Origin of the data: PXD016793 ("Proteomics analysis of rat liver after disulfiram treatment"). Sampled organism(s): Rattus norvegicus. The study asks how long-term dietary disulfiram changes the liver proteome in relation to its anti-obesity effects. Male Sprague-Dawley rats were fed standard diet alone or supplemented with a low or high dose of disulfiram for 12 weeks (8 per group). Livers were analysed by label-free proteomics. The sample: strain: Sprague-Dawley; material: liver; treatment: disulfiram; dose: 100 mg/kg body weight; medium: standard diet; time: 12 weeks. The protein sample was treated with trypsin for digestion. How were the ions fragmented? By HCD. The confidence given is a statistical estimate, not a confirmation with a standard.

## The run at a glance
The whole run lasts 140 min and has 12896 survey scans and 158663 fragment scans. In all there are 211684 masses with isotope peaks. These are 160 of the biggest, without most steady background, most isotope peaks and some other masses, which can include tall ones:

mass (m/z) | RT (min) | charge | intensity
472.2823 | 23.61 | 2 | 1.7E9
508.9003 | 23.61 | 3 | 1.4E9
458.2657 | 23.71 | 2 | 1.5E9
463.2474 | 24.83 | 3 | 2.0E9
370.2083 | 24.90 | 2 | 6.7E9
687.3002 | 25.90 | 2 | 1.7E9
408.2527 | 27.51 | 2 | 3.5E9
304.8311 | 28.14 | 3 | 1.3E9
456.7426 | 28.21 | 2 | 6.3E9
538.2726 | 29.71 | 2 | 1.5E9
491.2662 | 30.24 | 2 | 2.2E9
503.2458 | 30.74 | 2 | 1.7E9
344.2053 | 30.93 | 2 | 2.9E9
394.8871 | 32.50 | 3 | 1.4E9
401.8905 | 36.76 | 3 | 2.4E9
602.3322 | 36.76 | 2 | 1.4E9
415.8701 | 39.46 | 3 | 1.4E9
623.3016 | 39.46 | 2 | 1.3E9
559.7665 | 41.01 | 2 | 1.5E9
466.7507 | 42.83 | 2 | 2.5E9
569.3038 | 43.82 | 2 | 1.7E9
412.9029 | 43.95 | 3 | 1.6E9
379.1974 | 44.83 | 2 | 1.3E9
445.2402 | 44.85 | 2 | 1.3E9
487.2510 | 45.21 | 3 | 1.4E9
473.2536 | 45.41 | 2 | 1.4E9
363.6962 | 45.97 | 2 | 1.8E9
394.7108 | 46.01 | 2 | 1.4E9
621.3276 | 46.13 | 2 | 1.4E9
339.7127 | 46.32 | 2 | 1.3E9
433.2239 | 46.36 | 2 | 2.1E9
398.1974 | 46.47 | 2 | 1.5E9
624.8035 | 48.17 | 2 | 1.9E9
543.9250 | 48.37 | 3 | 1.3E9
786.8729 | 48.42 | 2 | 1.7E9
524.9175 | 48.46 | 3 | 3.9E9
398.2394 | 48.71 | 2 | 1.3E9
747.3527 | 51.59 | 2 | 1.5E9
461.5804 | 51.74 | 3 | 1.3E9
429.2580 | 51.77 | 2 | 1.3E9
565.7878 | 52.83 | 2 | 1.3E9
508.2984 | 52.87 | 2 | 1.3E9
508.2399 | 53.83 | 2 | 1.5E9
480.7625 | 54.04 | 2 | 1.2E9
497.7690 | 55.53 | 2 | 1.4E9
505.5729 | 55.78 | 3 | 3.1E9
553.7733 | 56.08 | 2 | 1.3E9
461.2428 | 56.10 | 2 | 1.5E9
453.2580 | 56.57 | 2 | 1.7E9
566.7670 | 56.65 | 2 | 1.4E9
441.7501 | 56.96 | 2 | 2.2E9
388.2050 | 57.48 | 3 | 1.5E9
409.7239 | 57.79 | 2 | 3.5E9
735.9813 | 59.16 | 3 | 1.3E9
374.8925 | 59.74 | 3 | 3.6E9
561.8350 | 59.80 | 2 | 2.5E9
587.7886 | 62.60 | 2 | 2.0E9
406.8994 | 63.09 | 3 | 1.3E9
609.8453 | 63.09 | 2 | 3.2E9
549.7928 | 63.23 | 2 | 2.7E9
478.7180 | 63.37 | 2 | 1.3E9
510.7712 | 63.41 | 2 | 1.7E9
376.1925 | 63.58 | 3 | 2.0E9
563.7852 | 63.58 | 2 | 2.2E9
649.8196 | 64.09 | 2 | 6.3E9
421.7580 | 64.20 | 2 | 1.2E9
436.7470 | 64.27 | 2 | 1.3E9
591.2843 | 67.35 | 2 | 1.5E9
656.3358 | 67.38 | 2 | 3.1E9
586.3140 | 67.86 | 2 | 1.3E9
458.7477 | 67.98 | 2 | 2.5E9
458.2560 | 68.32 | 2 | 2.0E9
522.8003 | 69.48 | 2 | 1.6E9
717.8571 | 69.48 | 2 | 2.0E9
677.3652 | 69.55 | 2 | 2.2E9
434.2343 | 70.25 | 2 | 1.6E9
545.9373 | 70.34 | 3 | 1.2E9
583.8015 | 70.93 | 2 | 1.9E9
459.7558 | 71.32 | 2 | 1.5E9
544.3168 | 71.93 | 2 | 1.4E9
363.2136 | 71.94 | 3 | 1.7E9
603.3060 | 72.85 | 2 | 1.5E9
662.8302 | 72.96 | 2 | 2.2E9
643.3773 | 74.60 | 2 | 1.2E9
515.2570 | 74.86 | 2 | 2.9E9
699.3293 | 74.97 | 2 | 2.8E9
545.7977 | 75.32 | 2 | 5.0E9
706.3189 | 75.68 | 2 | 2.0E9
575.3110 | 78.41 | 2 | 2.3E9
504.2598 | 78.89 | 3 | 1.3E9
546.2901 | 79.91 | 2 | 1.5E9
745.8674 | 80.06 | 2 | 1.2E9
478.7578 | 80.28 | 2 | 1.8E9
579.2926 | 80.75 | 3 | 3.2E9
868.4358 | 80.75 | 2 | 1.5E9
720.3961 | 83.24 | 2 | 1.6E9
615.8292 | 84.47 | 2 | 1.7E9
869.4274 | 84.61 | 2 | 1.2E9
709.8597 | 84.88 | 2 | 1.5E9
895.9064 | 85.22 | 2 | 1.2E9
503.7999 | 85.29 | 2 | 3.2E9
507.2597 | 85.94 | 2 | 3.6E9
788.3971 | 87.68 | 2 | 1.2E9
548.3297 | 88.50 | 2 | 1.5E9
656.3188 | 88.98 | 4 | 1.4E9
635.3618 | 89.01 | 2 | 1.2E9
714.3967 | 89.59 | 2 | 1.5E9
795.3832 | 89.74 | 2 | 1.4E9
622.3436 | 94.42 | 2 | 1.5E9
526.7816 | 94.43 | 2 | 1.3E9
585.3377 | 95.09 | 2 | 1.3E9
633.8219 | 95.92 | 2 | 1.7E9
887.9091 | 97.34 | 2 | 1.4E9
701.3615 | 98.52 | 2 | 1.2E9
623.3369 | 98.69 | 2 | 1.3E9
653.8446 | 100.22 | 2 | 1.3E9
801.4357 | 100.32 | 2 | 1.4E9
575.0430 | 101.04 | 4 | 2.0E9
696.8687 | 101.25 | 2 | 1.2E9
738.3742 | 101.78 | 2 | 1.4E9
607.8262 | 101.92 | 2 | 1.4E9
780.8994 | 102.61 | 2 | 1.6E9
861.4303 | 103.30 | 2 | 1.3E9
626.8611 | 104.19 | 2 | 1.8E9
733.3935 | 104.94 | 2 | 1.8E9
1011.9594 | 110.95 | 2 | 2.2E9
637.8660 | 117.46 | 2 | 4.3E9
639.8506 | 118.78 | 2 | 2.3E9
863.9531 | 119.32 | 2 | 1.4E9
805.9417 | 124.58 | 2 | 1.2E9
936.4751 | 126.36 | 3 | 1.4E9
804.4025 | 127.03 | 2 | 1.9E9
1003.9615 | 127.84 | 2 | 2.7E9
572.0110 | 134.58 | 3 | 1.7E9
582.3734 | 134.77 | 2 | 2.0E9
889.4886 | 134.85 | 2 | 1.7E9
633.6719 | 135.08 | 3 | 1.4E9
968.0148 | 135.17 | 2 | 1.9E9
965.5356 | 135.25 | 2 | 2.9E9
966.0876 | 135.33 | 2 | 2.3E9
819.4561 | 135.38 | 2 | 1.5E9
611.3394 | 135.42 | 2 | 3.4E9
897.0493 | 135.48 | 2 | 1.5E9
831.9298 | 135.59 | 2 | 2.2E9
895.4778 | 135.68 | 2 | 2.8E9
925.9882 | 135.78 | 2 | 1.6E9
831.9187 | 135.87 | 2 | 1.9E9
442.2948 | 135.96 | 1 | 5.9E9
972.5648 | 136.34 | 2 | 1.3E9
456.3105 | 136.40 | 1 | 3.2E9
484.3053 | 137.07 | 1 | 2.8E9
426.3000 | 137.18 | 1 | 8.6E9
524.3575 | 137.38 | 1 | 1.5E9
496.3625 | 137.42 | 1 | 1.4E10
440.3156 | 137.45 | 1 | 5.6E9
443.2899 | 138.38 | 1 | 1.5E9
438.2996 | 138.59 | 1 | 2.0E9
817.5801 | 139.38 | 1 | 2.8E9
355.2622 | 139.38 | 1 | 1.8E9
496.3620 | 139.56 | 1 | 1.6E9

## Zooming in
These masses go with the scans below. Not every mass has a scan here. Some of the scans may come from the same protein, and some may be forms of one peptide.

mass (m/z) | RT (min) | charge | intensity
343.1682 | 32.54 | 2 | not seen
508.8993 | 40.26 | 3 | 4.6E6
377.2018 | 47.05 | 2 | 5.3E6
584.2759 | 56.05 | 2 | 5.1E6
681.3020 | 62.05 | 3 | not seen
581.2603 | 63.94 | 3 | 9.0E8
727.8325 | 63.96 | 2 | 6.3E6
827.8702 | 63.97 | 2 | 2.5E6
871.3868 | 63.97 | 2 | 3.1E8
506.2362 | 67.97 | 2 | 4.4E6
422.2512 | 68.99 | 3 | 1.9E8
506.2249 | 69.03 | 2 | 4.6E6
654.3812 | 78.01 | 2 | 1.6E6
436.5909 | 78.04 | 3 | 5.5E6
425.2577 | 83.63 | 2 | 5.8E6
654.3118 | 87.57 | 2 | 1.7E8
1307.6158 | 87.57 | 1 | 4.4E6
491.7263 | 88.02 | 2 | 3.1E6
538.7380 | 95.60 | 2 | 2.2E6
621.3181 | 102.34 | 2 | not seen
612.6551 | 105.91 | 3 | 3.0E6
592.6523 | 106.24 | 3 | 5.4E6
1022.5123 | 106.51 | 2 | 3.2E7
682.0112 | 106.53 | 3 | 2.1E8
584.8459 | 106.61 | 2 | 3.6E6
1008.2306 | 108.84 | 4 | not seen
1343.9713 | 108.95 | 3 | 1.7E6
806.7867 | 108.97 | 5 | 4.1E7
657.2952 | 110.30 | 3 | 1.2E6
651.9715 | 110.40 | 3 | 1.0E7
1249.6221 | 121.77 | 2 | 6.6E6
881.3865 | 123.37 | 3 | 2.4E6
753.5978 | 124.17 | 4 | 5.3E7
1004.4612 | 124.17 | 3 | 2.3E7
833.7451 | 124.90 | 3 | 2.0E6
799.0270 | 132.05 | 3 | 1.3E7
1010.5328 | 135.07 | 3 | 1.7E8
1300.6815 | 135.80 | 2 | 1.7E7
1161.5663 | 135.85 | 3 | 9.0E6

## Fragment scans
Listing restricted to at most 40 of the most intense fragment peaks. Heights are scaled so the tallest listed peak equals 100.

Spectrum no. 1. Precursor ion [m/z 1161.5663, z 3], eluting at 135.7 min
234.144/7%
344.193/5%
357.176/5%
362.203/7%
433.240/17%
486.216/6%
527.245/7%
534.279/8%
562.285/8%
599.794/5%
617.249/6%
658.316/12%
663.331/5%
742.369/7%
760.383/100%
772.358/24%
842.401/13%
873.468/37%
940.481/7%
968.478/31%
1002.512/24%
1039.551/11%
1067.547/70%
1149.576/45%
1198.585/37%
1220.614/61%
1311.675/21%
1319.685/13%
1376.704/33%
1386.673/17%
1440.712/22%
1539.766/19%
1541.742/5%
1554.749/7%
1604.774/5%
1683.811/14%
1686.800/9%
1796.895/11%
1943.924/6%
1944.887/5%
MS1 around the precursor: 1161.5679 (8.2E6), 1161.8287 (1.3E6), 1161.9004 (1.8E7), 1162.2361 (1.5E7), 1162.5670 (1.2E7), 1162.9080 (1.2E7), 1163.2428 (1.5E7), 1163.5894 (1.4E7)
Peak labels: 234.14 -> y2; 362.20 -> y3; 433.24 -> y4; 562.29 -> y5; 663.33 -> y6; 760.38 -> y7; 873.47 -> y8; 1002.51 -> y9; 1149.58 -> y10; 1220.61 -> y11; 1319.69 -> y12; 1376.70 -> y13; 1539.77 -> y14; 1686.80 -> y15; 658.32 -> b6; 772.36 -> b7; 968.48 -> b9; 1067.55 -> b10; 534.28 -> b10^2+; 1198.59 -> b11; 599.79 -> b11^2+; 1311.68 -> b12; 1440.71 -> b13; 1554.75 -> b14; 1683.81 -> b15; 842.40 -> b15^2+; 1796.90 -> b16; 1943.92 -> b17; 344.19 -> y3-H2O; 742.37 -> y7-H2O; 940.48 -> a9; 1039.55 -> a10; 357.18 -> internal LEN; 486.22 -> internal LENE; 527.25 -> internal PTEAQ
Best match: SAIRDDNPVVMLENELM(+15.99)YGVAFELPTEAQSK (99%)

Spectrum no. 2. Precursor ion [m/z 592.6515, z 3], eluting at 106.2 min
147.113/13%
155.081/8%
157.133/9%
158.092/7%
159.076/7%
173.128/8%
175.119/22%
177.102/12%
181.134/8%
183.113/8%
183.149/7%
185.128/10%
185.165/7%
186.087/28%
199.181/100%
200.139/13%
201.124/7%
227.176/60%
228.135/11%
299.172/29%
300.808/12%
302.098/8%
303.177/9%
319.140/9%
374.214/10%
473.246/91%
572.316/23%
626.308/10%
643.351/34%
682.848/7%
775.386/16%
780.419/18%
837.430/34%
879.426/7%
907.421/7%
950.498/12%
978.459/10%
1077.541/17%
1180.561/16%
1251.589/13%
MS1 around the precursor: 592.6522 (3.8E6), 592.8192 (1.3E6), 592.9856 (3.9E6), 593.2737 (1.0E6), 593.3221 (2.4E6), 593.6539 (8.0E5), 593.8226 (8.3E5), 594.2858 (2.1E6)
Peak labels: 175.12 -> y1; 473.25 -> y4; 572.32 -> y5; 643.35 -> y6; 780.42 -> y7; 837.43 -> y8; 950.50 -> y9; 1180.56 -> y11; 1251.59 -> y12; 626.31 -> y12^2+; 682.85 -> y13^2+; 775.39 -> y15^2+; 227.18 -> b2; 158.09 -> y1-NH3; 199.18 -> a2; 157.13 -> internal LA-CO; 185.13 -> internal LA; 186.09 -> internal AN; 200.14 -> internal NL-CO; 228.14 -> internal NL; 299.17 -> internal LAN; 302.10 -> internal ADD
Best match: LLANLADDLGHAVPNSR (99%)

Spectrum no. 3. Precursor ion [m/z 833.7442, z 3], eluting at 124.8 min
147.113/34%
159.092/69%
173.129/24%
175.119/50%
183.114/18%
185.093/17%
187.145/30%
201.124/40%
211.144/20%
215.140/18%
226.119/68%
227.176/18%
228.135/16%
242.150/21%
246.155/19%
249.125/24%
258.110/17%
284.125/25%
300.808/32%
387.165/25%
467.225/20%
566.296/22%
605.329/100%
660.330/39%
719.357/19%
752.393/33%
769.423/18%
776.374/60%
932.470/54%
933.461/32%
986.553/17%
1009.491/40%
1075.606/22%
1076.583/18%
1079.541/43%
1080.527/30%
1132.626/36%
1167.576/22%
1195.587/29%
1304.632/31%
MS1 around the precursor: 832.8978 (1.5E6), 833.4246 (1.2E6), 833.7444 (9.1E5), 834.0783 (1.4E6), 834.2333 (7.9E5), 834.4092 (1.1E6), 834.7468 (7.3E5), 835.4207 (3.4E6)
Peak labels: 175.12 -> y1; 246.16 -> y2; 719.36 -> y6; 776.37 -> y7; 932.47 -> y9; 1079.54 -> y10; 1304.63 -> y12; 467.23 -> b4; 566.30 -> b5; 1009.49 -> b10; 1195.59 -> b11; 1167.58 -> a11; 228.14 -> internal VGA; 258.11 -> internal GAE; 159.09 -> immonium W
Best match: TN(+0.98)HLVTVEGGWPQFGVGAEIC(+57.02)AR (85%)

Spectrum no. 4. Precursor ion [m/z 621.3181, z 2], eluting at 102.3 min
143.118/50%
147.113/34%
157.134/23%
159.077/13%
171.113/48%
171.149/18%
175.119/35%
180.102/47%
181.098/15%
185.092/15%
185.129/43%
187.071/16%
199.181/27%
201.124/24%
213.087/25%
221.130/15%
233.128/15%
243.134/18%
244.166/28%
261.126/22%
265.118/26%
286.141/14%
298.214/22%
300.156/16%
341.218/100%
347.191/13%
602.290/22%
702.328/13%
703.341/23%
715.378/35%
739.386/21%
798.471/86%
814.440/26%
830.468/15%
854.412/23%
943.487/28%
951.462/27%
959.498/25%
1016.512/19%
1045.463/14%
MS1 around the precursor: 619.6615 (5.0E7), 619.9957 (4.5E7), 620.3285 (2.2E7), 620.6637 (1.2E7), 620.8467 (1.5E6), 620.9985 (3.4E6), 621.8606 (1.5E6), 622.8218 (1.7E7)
Peak labels: nothing assigned
Best match: not identified

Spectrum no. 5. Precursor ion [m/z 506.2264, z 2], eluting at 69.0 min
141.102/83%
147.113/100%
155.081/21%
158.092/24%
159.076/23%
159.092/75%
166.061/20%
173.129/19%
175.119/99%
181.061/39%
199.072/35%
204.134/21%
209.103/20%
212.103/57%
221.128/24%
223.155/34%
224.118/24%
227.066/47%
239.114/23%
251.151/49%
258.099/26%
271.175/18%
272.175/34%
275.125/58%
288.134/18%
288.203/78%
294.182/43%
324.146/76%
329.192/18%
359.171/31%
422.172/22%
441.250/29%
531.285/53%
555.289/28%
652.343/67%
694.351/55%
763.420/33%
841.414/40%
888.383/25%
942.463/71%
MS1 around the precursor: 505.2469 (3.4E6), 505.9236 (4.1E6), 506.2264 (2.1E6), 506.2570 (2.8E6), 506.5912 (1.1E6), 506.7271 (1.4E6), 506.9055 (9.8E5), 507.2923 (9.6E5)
Peak labels: 147.11 -> y1; 294.18 -> y2; 441.25 -> y3; 555.29 -> y4; 652.34 -> y5; 227.07 -> b2-H2O
Best match: EDDPNFFK (90%)

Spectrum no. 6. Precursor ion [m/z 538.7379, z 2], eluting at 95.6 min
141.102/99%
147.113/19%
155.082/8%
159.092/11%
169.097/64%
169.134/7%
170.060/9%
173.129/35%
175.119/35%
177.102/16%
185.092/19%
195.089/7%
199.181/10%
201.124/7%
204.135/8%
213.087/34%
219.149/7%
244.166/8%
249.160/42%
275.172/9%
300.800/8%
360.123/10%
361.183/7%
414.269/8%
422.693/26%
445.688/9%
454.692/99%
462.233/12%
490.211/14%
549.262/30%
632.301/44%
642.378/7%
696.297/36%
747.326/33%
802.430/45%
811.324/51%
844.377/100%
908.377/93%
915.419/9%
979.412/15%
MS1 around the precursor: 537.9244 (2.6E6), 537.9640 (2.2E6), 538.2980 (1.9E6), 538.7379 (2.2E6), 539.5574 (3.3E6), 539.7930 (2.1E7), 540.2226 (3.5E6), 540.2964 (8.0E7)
Peak labels: 175.12 -> y1; 361.18 -> y3; 462.23 -> y4; 549.26 -> y5; 696.30 -> y6; 811.32 -> y7; 908.38 -> y8; 454.69 -> y8^2+; 979.41 -> y9; 490.21 -> y9^2+; 169.10 -> b2; 632.30 -> y6-CH4SO; 747.33 -> y7-CH4SO; 844.38 -> y8-CH4SO; 422.69 -> y8-CH4SO^2+; 445.69 -> y8-H2O^2+; 915.42 -> y9-CH4SO; 141.10 -> a2; 185.09 -> internal PD-CO; 213.09 -> internal PD; 360.12 -> internal PDM(+15.99)
Best match: PAPDM(+15.99)STGER (99%)

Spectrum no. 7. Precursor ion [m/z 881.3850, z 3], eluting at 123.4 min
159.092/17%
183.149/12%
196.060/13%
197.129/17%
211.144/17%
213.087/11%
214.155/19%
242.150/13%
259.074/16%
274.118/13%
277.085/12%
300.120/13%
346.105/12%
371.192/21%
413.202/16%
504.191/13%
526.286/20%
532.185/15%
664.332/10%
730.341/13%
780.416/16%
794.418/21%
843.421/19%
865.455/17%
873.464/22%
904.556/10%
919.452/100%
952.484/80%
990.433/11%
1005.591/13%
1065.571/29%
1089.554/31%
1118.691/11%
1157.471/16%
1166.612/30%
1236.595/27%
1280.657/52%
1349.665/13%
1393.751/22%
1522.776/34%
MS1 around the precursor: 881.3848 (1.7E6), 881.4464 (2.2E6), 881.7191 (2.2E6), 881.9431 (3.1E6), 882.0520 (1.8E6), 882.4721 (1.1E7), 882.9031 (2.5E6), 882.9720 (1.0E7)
Peak labels: 1157.47 -> y10; 990.43 -> y18^2+; 277.09 -> b2; 213.09 -> b2-CH4SO; 259.07 -> b2-H2O; 300.12 -> b3-CH4SO; 346.11 -> b3-H2O; 532.19 -> b4-H2O; 159.09 -> immonium W
Best match: EM(+15.99)SWIADTYASTIGHYDINAHAC(+57.02) (60%)

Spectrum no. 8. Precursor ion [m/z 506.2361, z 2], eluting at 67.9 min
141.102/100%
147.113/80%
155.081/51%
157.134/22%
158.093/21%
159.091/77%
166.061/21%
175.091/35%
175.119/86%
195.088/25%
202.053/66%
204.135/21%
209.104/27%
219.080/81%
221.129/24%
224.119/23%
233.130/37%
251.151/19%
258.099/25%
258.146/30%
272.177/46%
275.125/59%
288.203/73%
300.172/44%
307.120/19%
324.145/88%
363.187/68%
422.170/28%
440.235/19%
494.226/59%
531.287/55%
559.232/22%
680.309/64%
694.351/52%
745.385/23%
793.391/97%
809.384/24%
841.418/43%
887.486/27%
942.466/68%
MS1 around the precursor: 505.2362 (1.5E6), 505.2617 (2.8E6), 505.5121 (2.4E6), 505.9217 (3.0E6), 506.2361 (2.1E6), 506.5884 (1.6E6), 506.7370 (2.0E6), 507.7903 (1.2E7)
Peak labels: 147.11 -> y1; 363.19 -> y3; 494.23 -> y4; 680.31 -> y5; 793.39 -> y6; 219.08 -> b2; 258.15 -> y2-H2O; 155.08 -> b2-CH4SO; 159.09 -> immonium W
Best match: AM(+15.99)LWMSEK (99%)

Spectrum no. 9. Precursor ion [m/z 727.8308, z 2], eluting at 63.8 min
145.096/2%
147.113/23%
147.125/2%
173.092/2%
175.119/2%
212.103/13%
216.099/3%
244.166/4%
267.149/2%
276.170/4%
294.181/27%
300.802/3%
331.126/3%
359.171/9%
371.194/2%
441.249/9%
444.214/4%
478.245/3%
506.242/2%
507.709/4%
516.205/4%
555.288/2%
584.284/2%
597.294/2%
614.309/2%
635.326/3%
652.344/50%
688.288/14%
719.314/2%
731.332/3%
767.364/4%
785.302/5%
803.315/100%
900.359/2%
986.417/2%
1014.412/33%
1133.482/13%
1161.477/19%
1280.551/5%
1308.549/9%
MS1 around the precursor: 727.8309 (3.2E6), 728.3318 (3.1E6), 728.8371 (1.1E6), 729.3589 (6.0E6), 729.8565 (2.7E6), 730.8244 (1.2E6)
Against scan 5, the neutral mass is about 443.21 Da heavier. Shared peaks include scan 5's y1, y2, y3, y4 and y5.
Peak labels: 147.11 -> y1; 294.18 -> y2; 441.25 -> y3; 555.29 -> y4; 652.34 -> y5; 767.36 -> y6; 173.09 -> b2; 688.29 -> b6; 803.32 -> b7; 900.36 -> b8; 1014.41 -> b9; 507.71 -> b9^2+; 1161.48 -> b10; 1308.55 -> b11; 276.17 -> y2-H2O; 785.30 -> b7-H2O; 145.10 -> a2; 986.42 -> a9; 1133.48 -> a10; 1280.55 -> a11; 719.31 -> parent-NH3^2+; 212.10 -> internal PN; 359.17 -> internal PNF; 506.24 -> internal PNFF; 516.21 -> internal DRED
Best match: ATDREDDPNFFK (99%)

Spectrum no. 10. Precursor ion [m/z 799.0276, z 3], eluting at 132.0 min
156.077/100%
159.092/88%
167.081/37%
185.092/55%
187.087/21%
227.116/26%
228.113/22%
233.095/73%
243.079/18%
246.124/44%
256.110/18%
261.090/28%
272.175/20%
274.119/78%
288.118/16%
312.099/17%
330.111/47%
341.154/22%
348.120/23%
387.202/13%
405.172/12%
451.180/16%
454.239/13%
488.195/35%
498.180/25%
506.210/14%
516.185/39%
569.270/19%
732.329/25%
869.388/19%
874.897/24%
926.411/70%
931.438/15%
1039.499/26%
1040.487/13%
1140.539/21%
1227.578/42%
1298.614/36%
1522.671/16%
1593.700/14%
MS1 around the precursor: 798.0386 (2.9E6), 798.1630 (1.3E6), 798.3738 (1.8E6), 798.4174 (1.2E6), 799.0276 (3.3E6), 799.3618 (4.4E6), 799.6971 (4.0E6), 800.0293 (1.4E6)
Peak labels: 156.08 -> y1; 227.12 -> y2; 341.15 -> y3; 454.24 -> y4; 569.27 -> y5; 732.33 -> y6; 869.39 -> y7; 926.41 -> y8; 1039.50 -> y9; 1140.54 -> y10; 1227.58 -> y11; 1298.61 -> y12; 874.90 -> y16^2+; 931.44 -> y17^2+; 261.09 -> b2; 348.12 -> b3; 243.08 -> b2-H2O; 330.11 -> b3-H2O; 516.19 -> b4-H2O; 233.10 -> a2; 246.12 -> internal SW-CO; 274.12 -> internal SW; 288.12 -> internal ADT; 387.20 -> internal SWI; 451.18 -> internal ADTY; 159.09 -> immonium W
Best match: EMSWIADTYASTIGHYDINAH (99%)

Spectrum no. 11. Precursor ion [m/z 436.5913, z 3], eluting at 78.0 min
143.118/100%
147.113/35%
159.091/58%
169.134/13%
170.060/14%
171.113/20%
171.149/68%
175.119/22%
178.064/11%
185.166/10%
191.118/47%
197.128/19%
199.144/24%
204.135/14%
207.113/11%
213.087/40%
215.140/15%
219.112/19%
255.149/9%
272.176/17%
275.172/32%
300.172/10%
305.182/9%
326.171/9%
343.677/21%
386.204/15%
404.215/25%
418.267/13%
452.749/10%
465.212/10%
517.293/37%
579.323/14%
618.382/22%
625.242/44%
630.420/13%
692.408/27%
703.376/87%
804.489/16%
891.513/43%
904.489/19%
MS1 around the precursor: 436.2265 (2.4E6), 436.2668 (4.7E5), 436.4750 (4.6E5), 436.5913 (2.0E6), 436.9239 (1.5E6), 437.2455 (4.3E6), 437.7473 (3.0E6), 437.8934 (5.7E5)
Peak labels: 147.11 -> y1; 618.38 -> y5; 804.49 -> y7; 891.51 -> y8; 199.14 -> b2; 171.15 -> a2
Best match: VVAFSSVTELKK (90%)

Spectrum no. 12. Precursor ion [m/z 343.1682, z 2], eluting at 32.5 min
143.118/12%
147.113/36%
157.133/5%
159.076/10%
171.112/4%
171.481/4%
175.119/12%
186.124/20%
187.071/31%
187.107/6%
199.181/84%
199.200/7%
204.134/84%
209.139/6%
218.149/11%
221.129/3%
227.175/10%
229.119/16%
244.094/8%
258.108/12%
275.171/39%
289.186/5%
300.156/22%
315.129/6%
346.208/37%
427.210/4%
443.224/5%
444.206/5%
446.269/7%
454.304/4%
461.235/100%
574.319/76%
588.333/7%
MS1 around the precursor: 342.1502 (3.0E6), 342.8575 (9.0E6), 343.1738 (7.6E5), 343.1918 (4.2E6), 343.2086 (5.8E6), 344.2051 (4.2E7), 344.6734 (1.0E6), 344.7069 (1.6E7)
Peak labels: nothing assigned
Best match: not identified

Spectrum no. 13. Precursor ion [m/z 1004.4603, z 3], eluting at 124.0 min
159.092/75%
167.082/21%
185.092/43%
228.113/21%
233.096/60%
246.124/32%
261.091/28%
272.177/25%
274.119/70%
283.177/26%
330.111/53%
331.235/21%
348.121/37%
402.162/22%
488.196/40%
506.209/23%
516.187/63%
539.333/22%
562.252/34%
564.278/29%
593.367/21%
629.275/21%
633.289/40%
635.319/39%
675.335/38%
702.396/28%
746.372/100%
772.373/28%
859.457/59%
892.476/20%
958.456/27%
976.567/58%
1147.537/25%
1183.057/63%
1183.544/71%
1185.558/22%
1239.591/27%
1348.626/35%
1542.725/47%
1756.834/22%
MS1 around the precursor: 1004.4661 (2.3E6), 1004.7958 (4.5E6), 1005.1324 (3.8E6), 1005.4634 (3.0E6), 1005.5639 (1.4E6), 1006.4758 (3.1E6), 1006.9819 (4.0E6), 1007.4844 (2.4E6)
Against scan 10, this peptide measures about 616.30 Da heavier. The peaks in common include that scan's b2 and b3. Shifted by that mass: that scan's y1 to 772.37 (y7 here), y5 to 1185.56 (y11 here), y6 to 1348.63 (y12 here), y8 to 1542.73 (y14 here), y10 to 1756.83 (y16 here).
Peak labels: 564.28 -> y5; 635.32 -> y6; 772.37 -> y7; 1185.56 -> y11; 1348.63 -> y12; 1542.73 -> y14; 1756.83 -> y16; 1147.54 -> y21^2+; 1183.06 -> y22^2+; 1239.59 -> y23^2+; 261.09 -> b2; 348.12 -> b3; 330.11 -> b3-H2O; 516.19 -> b4-H2O; 629.28 -> b5-H2O; 233.10 -> a2; 246.12 -> internal SW-CO; 274.12 -> internal SW; 159.09 -> immonium W
Best match: EMSWIADTYASTIGHYDINAHAC(+57.02)VTGK (90%)

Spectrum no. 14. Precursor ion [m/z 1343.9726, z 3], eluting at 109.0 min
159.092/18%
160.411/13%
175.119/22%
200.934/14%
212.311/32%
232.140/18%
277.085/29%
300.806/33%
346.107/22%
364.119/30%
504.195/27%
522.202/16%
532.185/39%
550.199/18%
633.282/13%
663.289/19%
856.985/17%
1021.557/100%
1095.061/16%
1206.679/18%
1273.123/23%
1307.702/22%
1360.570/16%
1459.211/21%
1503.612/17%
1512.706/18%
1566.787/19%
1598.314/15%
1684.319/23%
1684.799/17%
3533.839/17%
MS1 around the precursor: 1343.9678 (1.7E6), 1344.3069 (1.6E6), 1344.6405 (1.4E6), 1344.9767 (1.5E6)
Peak labels: 175.12 -> y1; 232.14 -> y2; 1021.56 -> y10; 1206.68 -> y12; 1307.70 -> y13; 1566.79 -> y15; 1273.12 -> y24^2+; 1459.21 -> y28^2+; 1684.32 -> y32^2+; 277.09 -> b2; 364.12 -> b3; 550.20 -> b4; 663.29 -> b5; 346.11 -> b3-H2O; 532.19 -> b4-H2O; 522.20 -> a4; 159.09 -> immonium W
Best match: EM(+15.99)SWIADTYASTIGHYDINAHAC(+57.02)VTGKPISQGGIHGR (90%)

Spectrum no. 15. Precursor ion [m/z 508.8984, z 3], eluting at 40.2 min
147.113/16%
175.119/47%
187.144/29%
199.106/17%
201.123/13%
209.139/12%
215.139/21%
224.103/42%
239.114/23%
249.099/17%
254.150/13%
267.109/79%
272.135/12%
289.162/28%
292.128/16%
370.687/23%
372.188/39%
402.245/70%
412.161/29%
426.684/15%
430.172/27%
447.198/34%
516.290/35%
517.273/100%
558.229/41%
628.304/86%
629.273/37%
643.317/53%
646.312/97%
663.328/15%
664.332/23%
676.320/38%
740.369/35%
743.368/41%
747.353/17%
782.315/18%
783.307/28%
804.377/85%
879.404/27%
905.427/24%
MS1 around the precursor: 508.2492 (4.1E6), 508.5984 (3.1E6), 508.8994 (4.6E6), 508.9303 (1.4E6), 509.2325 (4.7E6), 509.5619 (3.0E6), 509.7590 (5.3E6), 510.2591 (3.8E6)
Peak labels: nothing assigned
Best match: unidentified

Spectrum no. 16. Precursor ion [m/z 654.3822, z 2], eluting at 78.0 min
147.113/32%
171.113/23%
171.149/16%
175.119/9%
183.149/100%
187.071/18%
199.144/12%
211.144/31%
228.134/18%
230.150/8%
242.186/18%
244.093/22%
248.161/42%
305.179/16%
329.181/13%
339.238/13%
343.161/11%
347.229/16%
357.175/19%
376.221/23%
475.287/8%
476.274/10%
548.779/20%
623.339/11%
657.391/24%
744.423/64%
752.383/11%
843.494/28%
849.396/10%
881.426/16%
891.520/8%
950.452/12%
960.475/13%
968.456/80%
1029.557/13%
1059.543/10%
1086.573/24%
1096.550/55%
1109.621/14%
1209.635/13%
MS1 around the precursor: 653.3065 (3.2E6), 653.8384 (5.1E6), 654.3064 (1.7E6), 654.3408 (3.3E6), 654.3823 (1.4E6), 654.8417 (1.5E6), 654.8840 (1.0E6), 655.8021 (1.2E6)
The same neutral mass as scan 11, at another charge and at about the same time. Recurring here: scan 11's b2, y1 and y8.
Peak labels: 147.11 -> y1; 891.52 -> y8; 1109.62 -> y10; 199.14 -> b2; 171.15 -> a2; 242.19 -> a3
Best match: VVAFSSVTELKK (90%)

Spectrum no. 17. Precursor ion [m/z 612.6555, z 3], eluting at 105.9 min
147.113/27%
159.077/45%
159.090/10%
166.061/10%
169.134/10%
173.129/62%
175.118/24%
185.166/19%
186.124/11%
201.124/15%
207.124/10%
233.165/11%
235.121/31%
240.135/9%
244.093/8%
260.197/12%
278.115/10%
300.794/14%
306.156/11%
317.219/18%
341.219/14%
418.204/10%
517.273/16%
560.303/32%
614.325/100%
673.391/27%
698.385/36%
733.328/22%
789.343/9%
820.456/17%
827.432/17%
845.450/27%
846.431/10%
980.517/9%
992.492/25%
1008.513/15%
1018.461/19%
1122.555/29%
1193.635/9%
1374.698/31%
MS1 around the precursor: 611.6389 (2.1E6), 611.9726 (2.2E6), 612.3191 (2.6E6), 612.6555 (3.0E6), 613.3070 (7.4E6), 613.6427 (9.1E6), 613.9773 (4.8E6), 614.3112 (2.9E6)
Peak labels: 175.12 -> y1; 418.20 -> y3; 517.27 -> y4; 614.33 -> y5; 827.43 -> y7; 698.39 -> b6; 845.45 -> b7; 1008.51 -> b8; 1122.56 -> b9; 980.52 -> a8
Best match: VRDVLDFYNVPVQDR at M+1 (99%)

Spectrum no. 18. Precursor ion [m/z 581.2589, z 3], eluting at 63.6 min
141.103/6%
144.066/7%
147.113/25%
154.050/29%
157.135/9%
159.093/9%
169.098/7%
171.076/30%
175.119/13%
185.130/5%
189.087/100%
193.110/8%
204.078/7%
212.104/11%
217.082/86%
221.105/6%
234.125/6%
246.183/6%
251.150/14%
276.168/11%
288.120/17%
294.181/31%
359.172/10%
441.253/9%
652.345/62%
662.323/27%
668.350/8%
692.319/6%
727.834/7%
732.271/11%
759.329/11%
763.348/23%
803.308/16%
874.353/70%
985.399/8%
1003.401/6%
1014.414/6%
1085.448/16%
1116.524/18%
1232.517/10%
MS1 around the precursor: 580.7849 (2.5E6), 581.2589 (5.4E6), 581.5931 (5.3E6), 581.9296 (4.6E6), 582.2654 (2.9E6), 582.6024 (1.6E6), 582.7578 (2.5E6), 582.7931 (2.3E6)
Relative to scan 9, the neutral mass is about 287.11 Da heavier. The two peak together, so the shorter may have broken off the longer in the ion source. Recurring here: that scan's y1, y2, y3 and y5.
Peak labels: 147.11 -> y1; 294.18 -> y2; 441.25 -> y3; 652.35 -> y5; 692.32 -> y11^2+; 727.83 -> y12^2+; 763.35 -> y13^2+; 217.08 -> b2; 288.12 -> b3; 189.09 -> a2; 212.10 -> internal PN; 359.17 -> internal PNF
Best match: SEAATDREDDPNFFK (99%)

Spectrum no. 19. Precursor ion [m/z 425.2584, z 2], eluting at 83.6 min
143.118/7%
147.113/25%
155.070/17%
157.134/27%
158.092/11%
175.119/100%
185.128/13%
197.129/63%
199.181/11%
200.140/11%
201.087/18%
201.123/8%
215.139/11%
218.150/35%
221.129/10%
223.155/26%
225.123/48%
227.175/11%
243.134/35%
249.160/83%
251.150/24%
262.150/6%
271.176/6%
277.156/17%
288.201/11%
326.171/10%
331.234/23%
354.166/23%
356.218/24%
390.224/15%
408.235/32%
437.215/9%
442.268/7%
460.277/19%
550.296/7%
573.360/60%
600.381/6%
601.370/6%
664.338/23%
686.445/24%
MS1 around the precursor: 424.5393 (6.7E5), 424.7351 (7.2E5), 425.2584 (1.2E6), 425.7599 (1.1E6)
Peak labels: 147.11 -> y1; 218.15 -> y2; 331.23 -> y3; 460.28 -> y4; 573.36 -> y5; 686.45 -> y6; 277.16 -> b2; 200.14 -> y2-H2O; 201.12 -> y2-NH3; 442.27 -> y4-H2O; 249.16 -> a2; 356.22 -> internal LIE
Best match: YLIEIAK (98%)

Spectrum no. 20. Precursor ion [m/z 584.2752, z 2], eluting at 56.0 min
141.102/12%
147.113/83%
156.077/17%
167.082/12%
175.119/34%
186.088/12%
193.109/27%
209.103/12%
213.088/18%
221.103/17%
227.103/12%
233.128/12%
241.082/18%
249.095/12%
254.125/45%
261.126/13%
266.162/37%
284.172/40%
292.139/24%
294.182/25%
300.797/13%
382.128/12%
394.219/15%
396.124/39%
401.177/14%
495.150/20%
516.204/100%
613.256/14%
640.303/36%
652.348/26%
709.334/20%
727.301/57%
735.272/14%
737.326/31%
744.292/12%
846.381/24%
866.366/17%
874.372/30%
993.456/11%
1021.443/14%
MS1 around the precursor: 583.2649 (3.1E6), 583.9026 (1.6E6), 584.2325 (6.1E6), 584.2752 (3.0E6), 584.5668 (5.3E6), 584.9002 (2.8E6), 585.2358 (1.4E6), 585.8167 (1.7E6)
Relative to scan 5, the neutral mass is about 156.10 Da heavier. Recurring here: scan 5's y1, y2 and y5.
Peak labels: 147.11 -> y1; 294.18 -> y2; 652.35 -> y5; 401.18 -> b3; 516.20 -> b4; 613.26 -> b5; 727.30 -> b6; 874.37 -> b7; 1021.44 -> b8; 846.38 -> a7
Best match: REDDPNFFK (99%)

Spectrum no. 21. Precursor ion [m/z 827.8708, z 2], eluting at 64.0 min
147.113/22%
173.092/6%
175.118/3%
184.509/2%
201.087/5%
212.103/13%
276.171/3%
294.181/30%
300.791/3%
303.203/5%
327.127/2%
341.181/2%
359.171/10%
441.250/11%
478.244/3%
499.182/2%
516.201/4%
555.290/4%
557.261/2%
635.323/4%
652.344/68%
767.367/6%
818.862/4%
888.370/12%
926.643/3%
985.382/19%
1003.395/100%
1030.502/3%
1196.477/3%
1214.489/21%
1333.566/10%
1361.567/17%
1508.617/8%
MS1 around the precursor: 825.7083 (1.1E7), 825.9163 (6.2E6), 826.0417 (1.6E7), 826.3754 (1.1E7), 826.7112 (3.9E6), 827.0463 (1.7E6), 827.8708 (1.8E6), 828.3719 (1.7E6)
Compared with scan 18, this peptide measures about 87.03 Da lighter. The two peak together, so the shorter may have broken off the longer in the ion source. The peaks in common include scan 18's y1, y2, y3 and y5. Moved by the same mass: that scan's b3 to 201.09 (b2 here).
Peak labels: 147.11 -> y1; 294.18 -> y2; 441.25 -> y3; 555.29 -> y4; 652.34 -> y5; 767.37 -> y6; 201.09 -> b2; 888.37 -> b8; 1003.40 -> b9; 1214.49 -> b11; 1361.57 -> b12; 1508.62 -> b13; 276.17 -> y2-H2O; 635.32 -> y5-NH3; 985.38 -> b9-H2O; 1196.48 -> b11-H2O; 173.09 -> a2; 1333.57 -> a12; 818.86 -> parent-H2O^2+; 212.10 -> internal PN; 327.13 -> internal DPN; 359.17 -> internal PNF; 516.20 -> internal DRED
Best match: EAATDREDDPNFFK (99%)

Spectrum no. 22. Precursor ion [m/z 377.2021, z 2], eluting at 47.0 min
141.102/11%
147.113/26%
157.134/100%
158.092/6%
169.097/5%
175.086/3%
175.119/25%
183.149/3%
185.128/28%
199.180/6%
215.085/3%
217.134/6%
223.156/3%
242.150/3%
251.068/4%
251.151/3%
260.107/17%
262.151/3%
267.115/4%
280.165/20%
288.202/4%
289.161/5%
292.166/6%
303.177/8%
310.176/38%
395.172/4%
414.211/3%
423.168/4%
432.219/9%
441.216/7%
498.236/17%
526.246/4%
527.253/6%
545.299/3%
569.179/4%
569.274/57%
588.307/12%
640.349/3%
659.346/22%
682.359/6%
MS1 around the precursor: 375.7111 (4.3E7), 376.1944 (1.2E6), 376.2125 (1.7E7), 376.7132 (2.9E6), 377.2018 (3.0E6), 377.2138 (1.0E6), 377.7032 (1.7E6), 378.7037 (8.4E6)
Peak labels: 147.11 -> y1; 310.18 -> y2; 441.22 -> y3; 498.24 -> y4; 569.27 -> y5; 682.36 -> y6; 185.13 -> b2; 292.17 -> y2-H2O; 157.13 -> a2; 242.15 -> internal LAG; 260.11 -> internal AGM; 423.17 -> internal AGMY
Best match: ALAGMYK (98%)

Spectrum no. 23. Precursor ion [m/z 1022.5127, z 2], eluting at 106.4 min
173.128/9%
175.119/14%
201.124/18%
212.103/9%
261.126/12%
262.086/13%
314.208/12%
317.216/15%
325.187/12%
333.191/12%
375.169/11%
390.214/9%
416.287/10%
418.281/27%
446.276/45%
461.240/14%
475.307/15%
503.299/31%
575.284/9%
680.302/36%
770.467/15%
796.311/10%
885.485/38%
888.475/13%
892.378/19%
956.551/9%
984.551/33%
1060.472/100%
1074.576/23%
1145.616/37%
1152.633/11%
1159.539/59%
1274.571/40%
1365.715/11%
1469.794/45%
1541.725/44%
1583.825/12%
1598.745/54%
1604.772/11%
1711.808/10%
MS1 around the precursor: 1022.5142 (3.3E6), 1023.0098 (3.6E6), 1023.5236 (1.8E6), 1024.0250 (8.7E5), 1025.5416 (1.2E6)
Peak labels: 175.12 -> y1; 680.30 -> y6; 892.38 -> y8; 1060.47 -> y10; 1159.54 -> y11; 1274.57 -> y12; 1541.73 -> y15; 1598.75 -> y16; 1711.81 -> y17; 333.19 -> b3; 446.28 -> b4; 503.30 -> b5; 885.49 -> b9; 984.55 -> b10; 1152.63 -> b12; 418.28 -> a4; 956.55 -> a10; 212.10 -> internal GPG; 325.19 -> internal IGPG
Best match: KGFIGPGIDVPAPDMSTGER (90%)
Further peaks fit a co-eluting peptide: TVLM(+15.99)NPNIASVQTNEVGLK [z=2] - 201.12 -> b2; 314.21 -> b3; 317.22 -> y3; 416.29 -> y4; 461.24 -> b4; 575.28 -> b5; 888.48 -> y8; 1074.58 -> y10; 1145.62 -> y11; 1469.79 -> y14

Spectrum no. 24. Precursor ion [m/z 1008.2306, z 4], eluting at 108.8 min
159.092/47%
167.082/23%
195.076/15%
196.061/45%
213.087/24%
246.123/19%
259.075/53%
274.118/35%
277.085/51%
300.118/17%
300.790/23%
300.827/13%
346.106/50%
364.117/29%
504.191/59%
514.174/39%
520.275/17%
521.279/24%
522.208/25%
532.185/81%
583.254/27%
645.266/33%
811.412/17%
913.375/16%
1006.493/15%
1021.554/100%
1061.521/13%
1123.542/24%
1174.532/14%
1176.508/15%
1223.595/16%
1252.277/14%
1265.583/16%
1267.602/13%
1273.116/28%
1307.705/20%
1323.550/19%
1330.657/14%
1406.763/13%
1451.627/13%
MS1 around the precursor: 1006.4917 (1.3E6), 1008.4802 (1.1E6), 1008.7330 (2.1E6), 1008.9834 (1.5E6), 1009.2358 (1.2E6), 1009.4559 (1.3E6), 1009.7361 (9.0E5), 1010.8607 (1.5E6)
The same neutral mass as scan 14, at another charge and at about the same time. Recurring here: scan 14's b2, b3, y10, y13 and y24^2+.
Peak labels: 811.41 -> y8; 1021.55 -> y10; 1307.71 -> y13; 1406.76 -> y14; 1273.12 -> y24^2+; 277.09 -> b2; 364.12 -> b3; 213.09 -> b2-CH4SO; 259.08 -> b2-H2O; 300.12 -> b3-CH4SO; 346.11 -> b3-H2O; 532.19 -> b4-H2O; 645.27 -> b5-H2O; 246.12 -> internal SW-CO; 274.12 -> internal SW; 159.09 -> immonium W
Best match: EM(+15.99)SWIADTYASTIGHYDINAHAC(+57.02)VTGKPISQGGIHGR (60%)

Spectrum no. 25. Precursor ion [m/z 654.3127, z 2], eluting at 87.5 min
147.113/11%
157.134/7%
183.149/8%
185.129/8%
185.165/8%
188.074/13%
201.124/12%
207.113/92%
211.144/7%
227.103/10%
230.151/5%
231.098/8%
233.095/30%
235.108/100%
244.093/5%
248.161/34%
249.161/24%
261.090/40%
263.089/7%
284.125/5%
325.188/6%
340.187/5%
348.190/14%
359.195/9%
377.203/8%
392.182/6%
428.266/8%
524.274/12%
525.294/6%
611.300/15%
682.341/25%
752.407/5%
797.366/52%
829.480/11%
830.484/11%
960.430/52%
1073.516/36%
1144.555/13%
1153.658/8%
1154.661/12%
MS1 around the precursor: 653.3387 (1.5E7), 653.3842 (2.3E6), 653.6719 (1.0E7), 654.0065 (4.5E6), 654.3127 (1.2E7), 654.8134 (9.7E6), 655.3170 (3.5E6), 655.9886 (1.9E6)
Peak labels: 147.11 -> y1; 248.16 -> y2; 377.20 -> y3; 524.27 -> y4; 611.30 -> y5; 682.34 -> y6; 797.37 -> y7; 960.43 -> y8; 1073.52 -> y9; 1144.56 -> y10; 235.11 -> b2; 348.19 -> b3; 230.15 -> y2-H2O; 359.20 -> y3-H2O; 207.11 -> a2; 157.13 -> internal AL-CO; 185.13 -> internal AL; 231.10 -> internal ET; 392.18 -> internal LYD
Best match: YALYDASFETK (99%)

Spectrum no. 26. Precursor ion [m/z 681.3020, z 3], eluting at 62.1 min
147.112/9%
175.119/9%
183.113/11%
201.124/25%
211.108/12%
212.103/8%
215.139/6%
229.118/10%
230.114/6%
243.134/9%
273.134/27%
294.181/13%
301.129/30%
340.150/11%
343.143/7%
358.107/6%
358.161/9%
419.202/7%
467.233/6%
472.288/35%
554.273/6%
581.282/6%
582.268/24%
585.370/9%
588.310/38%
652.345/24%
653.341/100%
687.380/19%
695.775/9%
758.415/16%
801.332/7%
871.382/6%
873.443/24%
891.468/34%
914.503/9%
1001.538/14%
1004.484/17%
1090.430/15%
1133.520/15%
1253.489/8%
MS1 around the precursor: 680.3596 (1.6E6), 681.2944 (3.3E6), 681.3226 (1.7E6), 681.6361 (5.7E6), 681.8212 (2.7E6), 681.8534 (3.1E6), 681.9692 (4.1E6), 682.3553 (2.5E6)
Relative to scan 18, the neutral mass is about 300.13 Da heavier. Recurring here: scan 18's y1, y2 and y5.
Peak labels: 147.11 -> y1; 294.18 -> y2; 652.35 -> y5; 871.38 -> y15^2+; 301.13 -> b2; 695.78 -> b12^2+; 801.33 -> b14^2+; 273.13 -> a2
Best match: HYSEAATDREDDPNFFK (90%)
Further peaks fit a co-eluting peptide: ISC(+57.02)SSNQLPTVR [z=2] - 175.12 -> y1; 201.12 -> b2; 472.29 -> y4; 585.37 -> y5; 914.50 -> y8; 1001.54 -> y9

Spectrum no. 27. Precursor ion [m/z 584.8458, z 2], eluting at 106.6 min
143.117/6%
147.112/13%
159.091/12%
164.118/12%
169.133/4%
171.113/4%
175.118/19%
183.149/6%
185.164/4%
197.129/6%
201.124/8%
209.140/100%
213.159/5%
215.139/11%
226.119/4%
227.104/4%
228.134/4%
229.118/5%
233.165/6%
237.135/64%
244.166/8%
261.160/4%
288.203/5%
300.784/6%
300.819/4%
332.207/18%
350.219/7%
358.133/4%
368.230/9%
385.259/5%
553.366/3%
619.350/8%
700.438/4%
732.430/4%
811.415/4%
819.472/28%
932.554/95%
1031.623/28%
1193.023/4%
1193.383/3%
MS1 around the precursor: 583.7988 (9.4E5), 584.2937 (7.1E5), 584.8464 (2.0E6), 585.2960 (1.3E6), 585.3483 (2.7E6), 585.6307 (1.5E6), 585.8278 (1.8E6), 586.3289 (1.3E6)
Peak labels: 175.12 -> y1; 288.20 -> y2; 385.26 -> y3; 619.35 -> y5; 732.43 -> y6; 819.47 -> y7; 932.55 -> y8; 1031.62 -> y9; 237.14 -> b2; 350.22 -> b3; 368.23 -> y3-NH3; 332.21 -> b3-H2O; 209.14 -> a2; 185.16 -> internal VL-CO; 201.12 -> internal LS; 213.16 -> internal VL
Best match: HVLSLSFPIR (99%)

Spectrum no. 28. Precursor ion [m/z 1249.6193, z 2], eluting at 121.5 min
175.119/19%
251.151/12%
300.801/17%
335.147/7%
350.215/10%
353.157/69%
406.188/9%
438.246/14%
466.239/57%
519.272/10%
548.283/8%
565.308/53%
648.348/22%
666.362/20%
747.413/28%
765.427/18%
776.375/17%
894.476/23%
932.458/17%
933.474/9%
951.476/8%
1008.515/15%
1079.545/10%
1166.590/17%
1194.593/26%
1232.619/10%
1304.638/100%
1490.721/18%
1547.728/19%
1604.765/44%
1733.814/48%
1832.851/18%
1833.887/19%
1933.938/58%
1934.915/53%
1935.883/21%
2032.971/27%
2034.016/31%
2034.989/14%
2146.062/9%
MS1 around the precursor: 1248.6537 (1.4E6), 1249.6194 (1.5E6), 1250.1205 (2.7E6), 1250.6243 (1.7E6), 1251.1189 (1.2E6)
Relative to scan 3, this peptide measures about 0.99 Da lighter. Shared peaks include that scan's y1, y7, y9, y10 and y12. Shifted by that mass: that scan's b4 to 466.24, b5 to 565.31, b10 to 1008.52, b11 to 1194.59.
Peak labels: 175.12 -> y1; 406.19 -> y3; 519.27 -> y4; 776.38 -> y7; 932.46 -> y9; 1079.55 -> y10; 1304.64 -> y12; 1490.72 -> y13; 1547.73 -> y14; 1604.77 -> y15; 1733.81 -> y16; 1832.85 -> y17; 1933.94 -> y18; 2032.97 -> y19; 2146.06 -> y20; 353.16 -> b3; 466.24 -> b4; 565.31 -> b5; 666.36 -> b6; 765.43 -> b7; 894.48 -> b8; 951.48 -> b9; 1008.52 -> b10; 1194.59 -> b11; 335.15 -> b3-H2O; 548.28 -> b5-NH3; 648.35 -> b6-H2O; 747.41 -> b7-H2O; 933.47 -> b9-H2O; 1833.89 -> b18-NH3; 438.25 -> a4; 1166.59 -> a11; 251.15 -> internal HL
Best match: TNHLVTVEGGWPQFGVGAEIC(+57.02)AR (99%)

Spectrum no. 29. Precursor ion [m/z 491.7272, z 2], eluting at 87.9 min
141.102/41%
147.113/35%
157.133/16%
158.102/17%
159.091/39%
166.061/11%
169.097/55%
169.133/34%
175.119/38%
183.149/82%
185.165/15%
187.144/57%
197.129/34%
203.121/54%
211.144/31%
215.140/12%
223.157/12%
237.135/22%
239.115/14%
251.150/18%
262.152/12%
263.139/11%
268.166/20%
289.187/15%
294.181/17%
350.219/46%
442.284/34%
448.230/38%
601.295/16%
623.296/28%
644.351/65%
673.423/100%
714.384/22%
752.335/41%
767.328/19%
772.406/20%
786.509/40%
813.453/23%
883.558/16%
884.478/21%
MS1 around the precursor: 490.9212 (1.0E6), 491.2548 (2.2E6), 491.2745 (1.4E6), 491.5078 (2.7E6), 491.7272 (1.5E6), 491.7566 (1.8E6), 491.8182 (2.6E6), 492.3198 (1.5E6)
Peak labels: 175.12 -> y1; 623.30 -> y5; 752.34 -> y6; 203.12 -> a2
Best match: MVEGFFD(-18.01)R (35%)

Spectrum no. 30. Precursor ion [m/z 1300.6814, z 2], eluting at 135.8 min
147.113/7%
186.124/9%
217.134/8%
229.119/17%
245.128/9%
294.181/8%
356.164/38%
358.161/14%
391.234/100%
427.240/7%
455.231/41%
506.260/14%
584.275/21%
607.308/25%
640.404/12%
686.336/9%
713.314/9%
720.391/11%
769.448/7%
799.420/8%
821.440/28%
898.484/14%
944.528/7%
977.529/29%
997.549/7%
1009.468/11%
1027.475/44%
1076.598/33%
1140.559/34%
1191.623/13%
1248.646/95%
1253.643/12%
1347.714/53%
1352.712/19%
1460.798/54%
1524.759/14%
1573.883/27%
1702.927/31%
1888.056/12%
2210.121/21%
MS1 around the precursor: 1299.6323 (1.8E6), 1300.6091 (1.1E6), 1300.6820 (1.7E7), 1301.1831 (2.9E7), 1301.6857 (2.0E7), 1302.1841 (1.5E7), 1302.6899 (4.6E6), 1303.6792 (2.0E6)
Peak labels: 147.11 -> y1; 294.18 -> y2; 391.23 -> y3; 506.26 -> y4; 607.31 -> y5; 720.39 -> y6; 821.44 -> y7; 977.53 -> y9; 1076.60 -> y10; 1191.62 -> y11; 1248.65 -> y12; 1347.71 -> y13; 1460.80 -> y14; 1573.88 -> y15; 1702.93 -> y16; 1888.06 -> y18; 944.53 -> y18^2+; 356.16 -> b3; 455.23 -> b4; 584.28 -> b5; 713.31 -> b6; 1027.48 -> b9; 1140.56 -> b10; 1253.64 -> b11; 1352.71 -> b12; 1524.76 -> b14; 2210.12 -> b21; 1009.47 -> b9-H2O; 427.24 -> a4; 186.12 -> internal GK; 217.13 -> internal PF-CO; 229.12 -> internal VE; 245.13 -> internal PF; 358.16 -> internal VEE
Best match: C(+39.99)IVVEEGKEILVGDVGVTITDPFK (70%)

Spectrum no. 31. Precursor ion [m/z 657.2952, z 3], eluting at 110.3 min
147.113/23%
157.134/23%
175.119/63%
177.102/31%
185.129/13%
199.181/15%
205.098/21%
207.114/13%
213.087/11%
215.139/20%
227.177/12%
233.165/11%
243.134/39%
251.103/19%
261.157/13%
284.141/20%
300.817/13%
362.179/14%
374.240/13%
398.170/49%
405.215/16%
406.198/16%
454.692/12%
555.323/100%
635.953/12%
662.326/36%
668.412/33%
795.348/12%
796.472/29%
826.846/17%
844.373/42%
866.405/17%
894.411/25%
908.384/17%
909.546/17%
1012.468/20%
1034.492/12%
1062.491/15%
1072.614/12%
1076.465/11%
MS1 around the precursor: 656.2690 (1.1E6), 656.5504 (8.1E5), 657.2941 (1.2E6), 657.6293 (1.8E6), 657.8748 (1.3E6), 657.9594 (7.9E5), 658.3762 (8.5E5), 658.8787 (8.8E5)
Peak labels: 175.12 -> y1; 908.38 -> y8; 454.69 -> y8^2+; 1076.47 -> y10; 826.85 -> y16^2+; 205.10 -> b2; 795.35 -> b8; 894.41 -> b9; 1062.49 -> b11; 844.37 -> y8-CH4SO; 1012.47 -> y10-CH4SO; 177.10 -> a2
Best match: GFIGPGIDVPAPDM(+15.99)STGER with a potassium ion in place of a proton (+37.956 Da) (unlocalised) (40%)

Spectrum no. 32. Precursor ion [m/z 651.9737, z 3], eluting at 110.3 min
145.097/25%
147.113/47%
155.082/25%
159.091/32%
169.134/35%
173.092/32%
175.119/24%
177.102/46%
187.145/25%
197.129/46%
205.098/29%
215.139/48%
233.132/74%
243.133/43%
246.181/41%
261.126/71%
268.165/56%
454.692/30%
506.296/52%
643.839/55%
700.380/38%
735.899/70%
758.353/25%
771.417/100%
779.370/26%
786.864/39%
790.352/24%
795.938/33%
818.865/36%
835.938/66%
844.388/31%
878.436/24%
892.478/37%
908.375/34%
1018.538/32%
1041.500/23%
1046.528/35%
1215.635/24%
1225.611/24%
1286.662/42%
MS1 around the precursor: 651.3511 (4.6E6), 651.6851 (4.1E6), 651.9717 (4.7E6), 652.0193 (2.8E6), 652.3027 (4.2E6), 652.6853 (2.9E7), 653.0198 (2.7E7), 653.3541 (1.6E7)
Peak labels: 175.12 -> y1; 908.38 -> y8; 454.69 -> y8^2+; 790.35 -> y15^2+; 818.87 -> y16^2+; 205.10 -> b2; 779.37 -> b8; 878.44 -> b9; 1046.53 -> b11; 758.35 -> y15-CH4SO^2+; 786.86 -> y16-CH4SO^2+; 177.10 -> a2; 1018.54 -> a11
Best match: GFIGPGIDVPAPDM(+15.99)STGER with a sodium ion in place of a proton (+21.982 Da) (unlocalised) (40%)

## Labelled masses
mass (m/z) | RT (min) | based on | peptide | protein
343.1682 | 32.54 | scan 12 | unknown | -
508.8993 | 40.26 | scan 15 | unknown | -
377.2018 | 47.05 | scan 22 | ALAGMYK | Prrc1
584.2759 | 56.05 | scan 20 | REDDPNFFK | Glud1
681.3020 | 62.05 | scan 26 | HYSEAATDREDDPNFFK | Glud1
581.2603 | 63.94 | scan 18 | SEAATDREDDPNFFK | Glud1
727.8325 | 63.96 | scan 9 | ATDREDDPNFFK | Glud1
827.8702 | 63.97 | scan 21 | EAATDREDDPNFFK | Glud1
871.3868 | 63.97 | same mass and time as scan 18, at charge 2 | SEAATDREDDPNFFK | Glud1
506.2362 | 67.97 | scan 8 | AM(+15.99)LWMSEK | Pfkl
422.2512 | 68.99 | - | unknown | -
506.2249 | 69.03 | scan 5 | EDDPNFFK | Glud1
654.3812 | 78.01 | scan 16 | VVAFSSVTELKK | Pfkl
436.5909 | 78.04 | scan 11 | VVAFSSVTELKK | Pfkl
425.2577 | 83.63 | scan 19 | YLIEIAK | Ist1
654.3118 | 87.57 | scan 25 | YALYDASFETK | Dstn
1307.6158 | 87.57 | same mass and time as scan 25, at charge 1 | YALYDASFETK | Dstn
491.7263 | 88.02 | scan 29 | MVEGFFD(-18.01)R (only a guess) | Glud1, if the peptide is right
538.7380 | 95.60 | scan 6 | PAPDM(+15.99)STGER | Glud1
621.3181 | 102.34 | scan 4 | unknown | -
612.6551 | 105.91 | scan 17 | VRDVLDFYNVPVQDR at M+1 | Large ribosomal subunit protein mL50 (A0A8I6AF38)
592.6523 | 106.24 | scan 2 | LLANLADDLGHAVPNSR | Large ribosomal subunit protein mL50 (A0A8I6AF38)
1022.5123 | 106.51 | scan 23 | KGFIGPGIDVPAPDMSTGER | Glud1
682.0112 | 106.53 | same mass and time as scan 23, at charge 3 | KGFIGPGIDVPAPDMSTGER | Glud1
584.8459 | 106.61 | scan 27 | HVLSLSFPIR | Glud1
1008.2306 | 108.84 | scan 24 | EM(+15.99)SWIADTYASTIGHYDINAHAC(+57.02)VTGKPISQGGIHGR (uncertain) | Glud1, if the peptide is right
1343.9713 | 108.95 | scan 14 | EM(+15.99)SWIADTYASTIGHYDINAHAC(+57.02)VTGKPISQGGIHGR | Glud1
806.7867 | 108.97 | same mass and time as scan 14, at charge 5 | EM(+15.99)SWIADTYASTIGHYDINAHAC(+57.02)VTGKPISQGGIHGR | Glud1
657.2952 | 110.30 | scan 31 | GFIGPGIDVPAPDM(+15.99)STGER + a potassium ion in place of a proton (+37.956 Da) (site open) (only a guess) | Glud1, if the peptide is right
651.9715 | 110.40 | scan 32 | GFIGPGIDVPAPDM(+15.99)STGER + a sodium ion in place of a proton (+21.982 Da) (site open) (only a guess) | Glud1, if the peptide is right
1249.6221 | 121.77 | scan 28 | TNHLVTVEGGWPQFGVGAEIC(+57.02)AR | Pdhb
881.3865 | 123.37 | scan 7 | EM(+15.99)SWIADTYASTIGHYDINAHAC(+57.02) (uncertain) | Glud1, if the peptide is right
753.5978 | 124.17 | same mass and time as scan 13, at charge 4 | EMSWIADTYASTIGHYDINAHAC(+57.02)VTGK | Glud1
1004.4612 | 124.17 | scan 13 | EMSWIADTYASTIGHYDINAHAC(+57.02)VTGK | Glud1
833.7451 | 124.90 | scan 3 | TN(+0.98)HLVTVEGGWPQFGVGAEIC(+57.02)AR | Pdhb
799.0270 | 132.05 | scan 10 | EMSWIADTYASTIGHYDINAH | Glud1
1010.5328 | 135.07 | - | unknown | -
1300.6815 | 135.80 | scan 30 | C(+39.99)IVVEEGKEILVGDVGVTITDPFK (uncertain) | Dstn, if the peptide is right
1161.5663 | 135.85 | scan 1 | SAIRDDNPVVMLENELM(+15.99)YGVAFELPTEAQSK | Pdhb

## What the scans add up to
- Scans 1, 3 and 28: 2 peptides of Pyruvate dehydrogenase E1 component subunit beta, mitochondrial (Pdhb, P49432). These scans cover residues 189-219 and 286-308 of its 359 residues.
- Scans 2 and 17: 2 peptides of Large ribosomal subunit protein mL50 (ENSRNOG00000068816, A0A8I6AF38). These scans cover residues 136-152 and 159-173 of its 194 residues.
- Scans 5, 6, 9, 10, 13, 14, 18, 20, 21, 23, 26 and 27: 12 peptides of Glutamate dehydrogenase 1, mitochondrial (Glud1, P10860). These scans cover residues 52-68, 114-123 and 212-268 of its 558 residues. Scans 7, 24, 29, 31 and 32 may belong here too.
- Scans 8, 11 and 16: 2 peptides of ATP-dependent 6-phosphofructokinase, liver type (Pfkl, P30835). These scans cover residues 682-689 and 716-727 of its 780 residues.